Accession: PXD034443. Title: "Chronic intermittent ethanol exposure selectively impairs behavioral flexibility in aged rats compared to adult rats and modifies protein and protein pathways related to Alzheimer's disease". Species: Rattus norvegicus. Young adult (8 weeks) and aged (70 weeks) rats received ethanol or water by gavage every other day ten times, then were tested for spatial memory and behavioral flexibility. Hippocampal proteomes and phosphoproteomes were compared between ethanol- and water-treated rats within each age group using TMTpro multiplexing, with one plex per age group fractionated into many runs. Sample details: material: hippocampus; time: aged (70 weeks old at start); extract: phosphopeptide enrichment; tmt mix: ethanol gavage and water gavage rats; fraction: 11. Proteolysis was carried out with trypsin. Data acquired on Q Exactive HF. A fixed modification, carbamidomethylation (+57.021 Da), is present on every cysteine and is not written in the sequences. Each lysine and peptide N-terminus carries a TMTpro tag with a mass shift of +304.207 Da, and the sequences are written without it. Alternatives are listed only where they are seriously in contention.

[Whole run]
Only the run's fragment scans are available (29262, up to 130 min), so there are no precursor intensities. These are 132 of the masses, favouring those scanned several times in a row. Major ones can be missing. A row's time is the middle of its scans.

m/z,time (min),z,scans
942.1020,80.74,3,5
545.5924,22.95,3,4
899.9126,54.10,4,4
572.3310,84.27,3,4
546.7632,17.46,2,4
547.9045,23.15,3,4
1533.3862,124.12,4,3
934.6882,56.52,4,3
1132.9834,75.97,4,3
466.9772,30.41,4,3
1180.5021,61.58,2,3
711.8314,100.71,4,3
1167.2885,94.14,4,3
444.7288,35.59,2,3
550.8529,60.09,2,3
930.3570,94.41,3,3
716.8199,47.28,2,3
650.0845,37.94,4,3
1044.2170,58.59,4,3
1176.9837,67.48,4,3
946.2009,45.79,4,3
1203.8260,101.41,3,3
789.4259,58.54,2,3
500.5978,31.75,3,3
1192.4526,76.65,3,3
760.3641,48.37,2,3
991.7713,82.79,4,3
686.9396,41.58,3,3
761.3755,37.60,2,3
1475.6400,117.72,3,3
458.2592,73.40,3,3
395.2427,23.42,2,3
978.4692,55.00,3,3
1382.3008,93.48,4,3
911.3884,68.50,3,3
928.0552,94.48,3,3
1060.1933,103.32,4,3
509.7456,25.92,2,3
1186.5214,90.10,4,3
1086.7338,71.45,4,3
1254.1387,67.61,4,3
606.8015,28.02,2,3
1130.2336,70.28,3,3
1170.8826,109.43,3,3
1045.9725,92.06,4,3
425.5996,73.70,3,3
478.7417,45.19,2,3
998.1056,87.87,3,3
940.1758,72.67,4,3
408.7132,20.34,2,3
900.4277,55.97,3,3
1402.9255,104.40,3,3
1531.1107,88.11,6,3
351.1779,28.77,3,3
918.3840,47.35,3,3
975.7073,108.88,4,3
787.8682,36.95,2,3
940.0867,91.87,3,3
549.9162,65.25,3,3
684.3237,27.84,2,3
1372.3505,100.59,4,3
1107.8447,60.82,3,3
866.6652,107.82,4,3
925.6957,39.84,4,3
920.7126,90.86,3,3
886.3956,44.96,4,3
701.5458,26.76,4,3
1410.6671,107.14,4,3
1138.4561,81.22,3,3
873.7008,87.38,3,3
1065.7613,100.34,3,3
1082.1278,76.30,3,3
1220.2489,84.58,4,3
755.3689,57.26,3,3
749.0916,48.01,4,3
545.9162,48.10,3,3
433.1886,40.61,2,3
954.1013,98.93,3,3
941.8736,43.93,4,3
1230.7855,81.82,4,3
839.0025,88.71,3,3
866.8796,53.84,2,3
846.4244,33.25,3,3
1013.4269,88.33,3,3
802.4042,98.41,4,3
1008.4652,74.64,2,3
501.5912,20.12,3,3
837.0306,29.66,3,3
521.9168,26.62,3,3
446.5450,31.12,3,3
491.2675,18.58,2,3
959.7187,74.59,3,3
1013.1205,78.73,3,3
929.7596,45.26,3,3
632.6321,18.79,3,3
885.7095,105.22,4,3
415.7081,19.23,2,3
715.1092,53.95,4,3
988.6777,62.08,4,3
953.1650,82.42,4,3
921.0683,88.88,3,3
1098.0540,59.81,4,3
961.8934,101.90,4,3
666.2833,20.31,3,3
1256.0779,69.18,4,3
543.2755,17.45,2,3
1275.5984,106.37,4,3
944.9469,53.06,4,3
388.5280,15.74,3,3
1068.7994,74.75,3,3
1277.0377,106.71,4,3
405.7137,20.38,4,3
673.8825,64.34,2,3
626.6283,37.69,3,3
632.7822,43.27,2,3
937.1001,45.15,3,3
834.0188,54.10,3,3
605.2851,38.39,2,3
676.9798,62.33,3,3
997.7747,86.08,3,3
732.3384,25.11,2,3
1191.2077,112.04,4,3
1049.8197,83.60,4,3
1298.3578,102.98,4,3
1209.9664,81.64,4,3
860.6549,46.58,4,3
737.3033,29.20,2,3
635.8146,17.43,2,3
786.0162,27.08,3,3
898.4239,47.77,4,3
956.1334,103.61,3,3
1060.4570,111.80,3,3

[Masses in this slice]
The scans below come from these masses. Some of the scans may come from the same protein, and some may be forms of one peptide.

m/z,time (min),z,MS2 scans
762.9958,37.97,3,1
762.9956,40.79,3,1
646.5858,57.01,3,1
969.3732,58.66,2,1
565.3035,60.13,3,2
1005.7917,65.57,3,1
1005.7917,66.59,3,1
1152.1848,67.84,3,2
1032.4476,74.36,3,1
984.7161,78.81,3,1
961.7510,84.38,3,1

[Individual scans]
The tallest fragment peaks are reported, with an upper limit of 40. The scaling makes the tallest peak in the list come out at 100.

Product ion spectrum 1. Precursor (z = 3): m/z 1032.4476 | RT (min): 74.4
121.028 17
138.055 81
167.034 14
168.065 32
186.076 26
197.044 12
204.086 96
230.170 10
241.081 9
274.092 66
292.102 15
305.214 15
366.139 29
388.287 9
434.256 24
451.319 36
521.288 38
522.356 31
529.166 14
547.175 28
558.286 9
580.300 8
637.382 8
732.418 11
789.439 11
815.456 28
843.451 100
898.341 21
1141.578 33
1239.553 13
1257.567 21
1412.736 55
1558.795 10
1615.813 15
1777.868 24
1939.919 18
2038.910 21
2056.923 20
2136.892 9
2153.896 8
Candidate peptides:
1) ESPPQPPADDGSEEPGS(+79.97)ETS(+79.97)DAK - tentative
2) ESPPQPPADDGSEEPGSET(+79.97)S(+79.97)DAK - doubtful
3) ESPPQPPADDGSEEPGS(+79.97)ET(+79.97)SDAK - doubtful
Too few site-determining ions to place the modification firmly.
Labelled peaks for the leading candidate:
ion	m/z
cleaved tag	305.214
b1	434.256
y1	451.319
b2	521.288
y2	522.356
y3	637.382
a5	815.456
b5	843.451
y9-H3PO4	1257.567

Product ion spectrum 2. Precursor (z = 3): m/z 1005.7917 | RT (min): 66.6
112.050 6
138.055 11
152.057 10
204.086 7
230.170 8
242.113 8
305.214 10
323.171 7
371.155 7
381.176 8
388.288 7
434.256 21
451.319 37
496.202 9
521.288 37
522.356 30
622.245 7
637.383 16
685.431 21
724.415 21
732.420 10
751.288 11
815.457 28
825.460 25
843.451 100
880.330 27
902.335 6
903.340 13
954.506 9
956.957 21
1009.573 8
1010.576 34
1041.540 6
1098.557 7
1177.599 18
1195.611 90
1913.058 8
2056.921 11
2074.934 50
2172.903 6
Candidate peptides:
1) ESPPQPPADDGS(+79.97)EEPGSETSDAK - confident
Labelled peaks:
ion	m/z
internal PGS	242.113
cleaved tag	305.214
internal PPQ	323.171
internal EPGS	371.155
internal PPAD	381.176
b1	434.256
y1	451.319
internal PPADD	496.202
b2	521.288
y2	522.356
y3	637.383
y4	724.415
a5	815.457
y5	825.460
b5	843.451
y6	954.506
y7	1041.540
y8	1098.557
y9-H2O	1177.599
y9	1195.611
y18-H3PO4	2074.934
y18	2172.903

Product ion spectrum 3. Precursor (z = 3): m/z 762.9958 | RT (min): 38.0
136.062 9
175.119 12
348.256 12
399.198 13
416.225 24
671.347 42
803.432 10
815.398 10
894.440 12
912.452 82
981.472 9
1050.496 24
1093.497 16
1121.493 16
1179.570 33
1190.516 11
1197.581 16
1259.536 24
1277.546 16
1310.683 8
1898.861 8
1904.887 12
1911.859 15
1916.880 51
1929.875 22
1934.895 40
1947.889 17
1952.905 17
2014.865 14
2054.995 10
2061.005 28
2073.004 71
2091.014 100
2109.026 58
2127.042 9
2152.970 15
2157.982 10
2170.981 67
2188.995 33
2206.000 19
Candidate peptides:
1) S(+79.97)GERSGYSS(+79.97)PGSPGTPGSR - tentative
2) SGERS(+79.97)GYSS(+79.97)PGSPGTPGSR - doubtful
3) S(+79.97)GERSGYS(+79.97)SPGSPGTPGSR - doubtful
Too few site-determining ions to place the modification firmly.
Labelled peaks for the leading candidate:
ion	m/z
y1	175.119
y4-NH3	399.198
y4	416.225
y7	671.347
b5-H3PO4	803.432
y9	815.398
y10-H2O	894.440
y10	912.452
y11-H3PO4	981.472
a7	1093.497
b7	1121.493
b8-H2O	1190.516
b9-H3PO4	1277.546
b18-H3PO4	2014.865

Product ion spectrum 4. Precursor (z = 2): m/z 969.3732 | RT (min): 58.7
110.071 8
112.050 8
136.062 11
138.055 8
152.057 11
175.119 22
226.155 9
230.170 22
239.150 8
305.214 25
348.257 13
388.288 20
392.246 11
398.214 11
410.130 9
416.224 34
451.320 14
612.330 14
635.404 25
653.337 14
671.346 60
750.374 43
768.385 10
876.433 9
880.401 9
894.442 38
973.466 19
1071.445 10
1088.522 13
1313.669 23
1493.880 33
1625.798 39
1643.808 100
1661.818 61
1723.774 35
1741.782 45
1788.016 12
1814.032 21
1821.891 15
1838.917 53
Candidate peptides:
1) SGYS(+79.97)S(+79.97)PGS(+79.97)PGTPGSR - leaning
Labelled peaks:
ion	m/z
y1	175.119
cleaved tag	305.214
b1	392.246
y4-H2O	398.214
y4	416.224
b3	612.330
y7-H2O	653.337
y7	671.346
y10-H3PO4	894.442

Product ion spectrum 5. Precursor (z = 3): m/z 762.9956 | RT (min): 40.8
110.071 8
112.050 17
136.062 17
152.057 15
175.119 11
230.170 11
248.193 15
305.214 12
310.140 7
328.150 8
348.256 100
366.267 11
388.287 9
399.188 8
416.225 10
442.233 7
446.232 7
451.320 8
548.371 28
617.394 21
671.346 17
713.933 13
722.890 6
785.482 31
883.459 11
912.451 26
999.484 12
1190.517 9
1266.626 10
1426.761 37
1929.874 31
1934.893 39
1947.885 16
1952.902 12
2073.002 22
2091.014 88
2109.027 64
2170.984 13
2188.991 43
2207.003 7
Candidate peptides:
1) S(+79.97)GERSGYS(+79.97)SPGSPGTPGSR - doubtful
2) S(+79.97)GERS(+79.97)GYSSPGSPGTPGSR - doubtful
3) SGERS(+79.97)GYS(+79.97)SPGSPGTPGSR - doubtful
Too few site-determining ions to place the modification firmly.
Labelled peaks for the leading candidate:
ion	m/z
y1	175.119
cleaved tag	305.214
y4	416.225
y7	671.346
y10	912.451
y11	999.484
b8-H3PO4	1190.517

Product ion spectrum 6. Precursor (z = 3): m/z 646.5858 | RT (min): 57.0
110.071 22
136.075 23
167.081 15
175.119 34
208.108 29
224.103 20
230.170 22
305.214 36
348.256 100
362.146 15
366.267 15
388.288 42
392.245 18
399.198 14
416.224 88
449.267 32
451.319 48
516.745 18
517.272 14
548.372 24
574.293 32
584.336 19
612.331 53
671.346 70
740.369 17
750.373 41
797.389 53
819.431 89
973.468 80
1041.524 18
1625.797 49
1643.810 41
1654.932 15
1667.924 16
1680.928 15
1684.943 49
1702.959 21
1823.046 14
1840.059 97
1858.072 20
Candidate peptides:
1) SGYS(+79.97)S(+79.97)PGS(+79.97)PGTPGSR - fairly confident
Labelled peaks:
ion	m/z
imm(Y)	136.075
y1	175.119
cleaved tag	305.214
b1	392.245
y4-NH3	399.198
y4	416.224
b2	449.267
y5	517.272
y6	574.293
a3	584.336
b3	612.331
y7	671.346
y8-H3PO4	740.369
y9-H3PO4	797.389

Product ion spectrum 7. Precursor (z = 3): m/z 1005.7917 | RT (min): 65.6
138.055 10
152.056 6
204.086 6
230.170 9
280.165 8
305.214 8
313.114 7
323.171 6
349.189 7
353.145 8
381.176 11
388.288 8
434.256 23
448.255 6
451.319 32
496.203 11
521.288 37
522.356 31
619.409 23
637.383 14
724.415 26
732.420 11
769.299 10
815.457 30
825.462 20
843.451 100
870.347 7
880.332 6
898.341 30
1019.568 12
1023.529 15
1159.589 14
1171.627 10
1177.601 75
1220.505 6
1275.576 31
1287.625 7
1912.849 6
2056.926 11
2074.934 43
Same precursor as scan 2. A modification may sit on another residue here, which would move the fragments between the two sites. The peaks in common include scan 2's b1, b2, b5, y1, y2, y3, y4 and y5.
Candidate peptides:
1) ESPPQPPADDGSEEPGS(+79.97)ETSDAK - fairly confident
Labelled peaks:
ion	m/z
cleaved tag	305.214
internal PPQ	323.171
internal PPAD	381.176
b1	434.256
y1	451.319
internal PPADD	496.203
b2	521.288
y2	522.356
y3	637.383
y4	724.415
a5	815.457
y5	825.462
b5	843.451
y7-H3PO4	1023.529
y9-H3PO4	1177.601
y9	1275.576
y18-H3PO4	2074.934

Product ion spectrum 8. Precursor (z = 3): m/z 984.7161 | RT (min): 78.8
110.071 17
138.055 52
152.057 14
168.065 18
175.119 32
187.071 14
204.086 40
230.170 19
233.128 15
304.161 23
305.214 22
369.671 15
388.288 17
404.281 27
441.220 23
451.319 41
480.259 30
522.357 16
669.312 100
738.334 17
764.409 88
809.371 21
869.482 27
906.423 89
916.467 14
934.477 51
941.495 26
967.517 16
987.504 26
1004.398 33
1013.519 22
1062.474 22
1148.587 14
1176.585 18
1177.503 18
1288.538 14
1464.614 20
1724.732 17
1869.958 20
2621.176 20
Candidate peptides:
1) VSTGDTS(+79.97)PYGTEDSS(+79.97)PAS(+79.97)PMHER - tentative
2) VSTGDTS(+79.97)PYGTEDS(+79.97)SPAS(+79.97)PMHER - doubtful
3) VSTGDT(+79.97)SPYGTEDSS(+79.97)PAS(+79.97)PMHER - doubtful
Too few site-determining ions to place the modification firmly.
Labelled peaks for the leading candidate:
ion	m/z
imm(H)	110.071
y1	175.119
y2	304.161
cleaved tag	305.214
y6-H3PO4(2+)	369.671
b1	404.281
y3	441.220
y5	669.312
y6-H3PO4	738.334
b5	764.409
y7-H3PO4	809.371
y8-H3PO4	906.423
b7-H3PO4	934.477
y8	1004.398

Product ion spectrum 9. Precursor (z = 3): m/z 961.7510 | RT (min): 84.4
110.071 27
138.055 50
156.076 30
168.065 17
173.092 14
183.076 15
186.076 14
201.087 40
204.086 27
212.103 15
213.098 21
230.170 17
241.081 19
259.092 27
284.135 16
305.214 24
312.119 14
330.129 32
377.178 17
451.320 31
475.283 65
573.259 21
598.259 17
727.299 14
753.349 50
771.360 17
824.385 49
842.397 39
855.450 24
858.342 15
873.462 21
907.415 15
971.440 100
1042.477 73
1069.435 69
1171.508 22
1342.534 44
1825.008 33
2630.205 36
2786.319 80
Candidate peptides:
1) ST(+79.97)PTAEAEEAGIGDTPNMEDQAAGH - fairly confident
2) S(+79.97)TPTAEAEEAGIGDTPNMEDQAAGH - doubtful
Too few site-determining ions to place the modification firmly.
Labelled peaks for the leading candidate:
ion	m/z
imm(H)	110.071
y1	156.076
internal TA	173.092
internal AE-H2O	183.076
internal AE	201.087
internal PN	212.103
y2	213.098
internal EE-H2O	241.081
internal EE	259.092
y3	284.135
cleaved tag	305.214
internal EAE-H2O	312.119
internal EAE	330.129
b2-H3PO4	475.283
b2	573.259
y6	598.259
y7	727.299
b4-H2O	753.349
b4	771.360
b5-H2O	824.385
b5	842.397
y8	858.342
b6-H3PO4	873.462
b6	971.440
b7	1042.477
y10	1069.435
b8	1171.508
y13	1342.534

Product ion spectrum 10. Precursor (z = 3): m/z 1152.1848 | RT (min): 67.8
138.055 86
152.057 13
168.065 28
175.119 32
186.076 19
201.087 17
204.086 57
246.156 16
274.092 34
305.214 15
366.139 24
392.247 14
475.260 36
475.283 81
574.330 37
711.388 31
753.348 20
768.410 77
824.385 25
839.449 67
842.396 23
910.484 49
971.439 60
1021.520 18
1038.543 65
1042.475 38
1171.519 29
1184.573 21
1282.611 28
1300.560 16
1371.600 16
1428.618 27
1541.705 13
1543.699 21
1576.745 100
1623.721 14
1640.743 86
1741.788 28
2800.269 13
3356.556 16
Against scan 9, this peptide measures about 571.30 Da heavier. Recurring here: scan 9's b5, b6, b7 and b8. Shifted by that mass: that scan's y10 to 1640.743 (y15 here).
Candidate peptides:
1) ST(+79.97)PTAEAEEAGIGDTPNM(+15.99)EDQAAGHVTQAR - confident
Labelled peaks:
ion	m/z
y1	175.119
internal AE	201.087
y2	246.156
cleaved tag	305.214
b1	392.247
y4	475.260
b2-H3PO4	475.283
y5	574.330
y6	711.388
b4-H2O	753.348
y7	768.410
b5-H2O	824.385
y8	839.449
b5	842.396
y9	910.484
b6	971.439
y10-NH3	1021.520
y10	1038.543
b7	1042.475
b8	1171.519
y12	1282.611
b9	1300.560
b10	1371.600
b11	1428.618
b12	1541.705
y14	1543.699
y15-CH4SO	1576.745
y15-NH3	1623.721
y15	1640.743
y16	1741.788

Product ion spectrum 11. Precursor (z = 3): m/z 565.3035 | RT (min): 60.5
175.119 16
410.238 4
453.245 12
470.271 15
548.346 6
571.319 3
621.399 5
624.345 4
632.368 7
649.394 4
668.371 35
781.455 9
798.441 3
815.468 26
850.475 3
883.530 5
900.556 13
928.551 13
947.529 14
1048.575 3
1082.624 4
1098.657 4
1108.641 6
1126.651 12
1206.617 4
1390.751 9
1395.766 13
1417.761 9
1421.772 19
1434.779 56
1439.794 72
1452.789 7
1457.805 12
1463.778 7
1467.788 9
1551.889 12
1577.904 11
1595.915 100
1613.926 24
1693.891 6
Candidate peptides:
1) SRTPS(+79.97)LPTPPTR - confident
Labelled peaks:
ion	m/z
y1	175.119
y4-NH3	453.245
y4	470.271
b2	548.346
y5	571.319
a3	621.399
b3-NH3	632.368
b3	649.394
y6	668.371
y7	781.455
b5-H3PO4	815.468
y8-H3PO4	850.475
b6-H3PO4	928.551
y9-H3PO4	947.529
y10-H3PO4	1048.575
b8-H3PO4	1126.651
b8-H2O	1206.617
p	1693.891

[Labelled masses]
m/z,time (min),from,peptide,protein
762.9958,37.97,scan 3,S(+79.97)GERSGYSS(+79.97)PGSPGTPGSR (only a guess),"Mapt, if the peptide is right"
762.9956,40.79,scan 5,S(+79.97)GERSGYS(+79.97)SPGSPGTPGSR (only a guess),"Mapt, if the peptide is right"
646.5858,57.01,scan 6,SGYS(+79.97)S(+79.97)PGS(+79.97)PGTPGSR,Mapt
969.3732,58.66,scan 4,SGYS(+79.97)S(+79.97)PGS(+79.97)PGTPGSR (uncertain),"Mapt, if the peptide is right"
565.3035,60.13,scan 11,SRTPS(+79.97)LPTPPTR,Mapt
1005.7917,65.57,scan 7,ESPPQPPADDGSEEPGS(+79.97)ETSDAK,Mapt
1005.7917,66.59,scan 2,ESPPQPPADDGS(+79.97)EEPGSETSDAK,Mapt
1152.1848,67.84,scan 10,ST(+79.97)PTAEAEEAGIGDTPNM(+15.99)EDQAAGHVTQAR,a variant or close relative of Mapt
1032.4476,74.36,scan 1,ESPPQPPADDGSEEPGS(+79.97)ETS(+79.97)DAK (site uncertain),Mapt
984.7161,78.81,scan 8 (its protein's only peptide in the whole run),VSTGDTS(+79.97)PYGTEDSS(+79.97)PAS(+79.97)PMHER (uncertain),"Uncharacterized protein KIAA0930 homolog (Q4G008), if the peptide is right (rests on one peptide)"
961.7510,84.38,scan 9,ST(+79.97)PTAEAEEAGIGDTPNMEDQAAGH (site uncertain),a variant or close relative of Mapt

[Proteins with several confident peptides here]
- Scans 1, 2, 6, 7, 9, 10 and 11: 5 peptides of Microtubule-associated protein tau (Mapt, P19332) or of its close relatives. Scans 3, 4 and 5 may belong here too.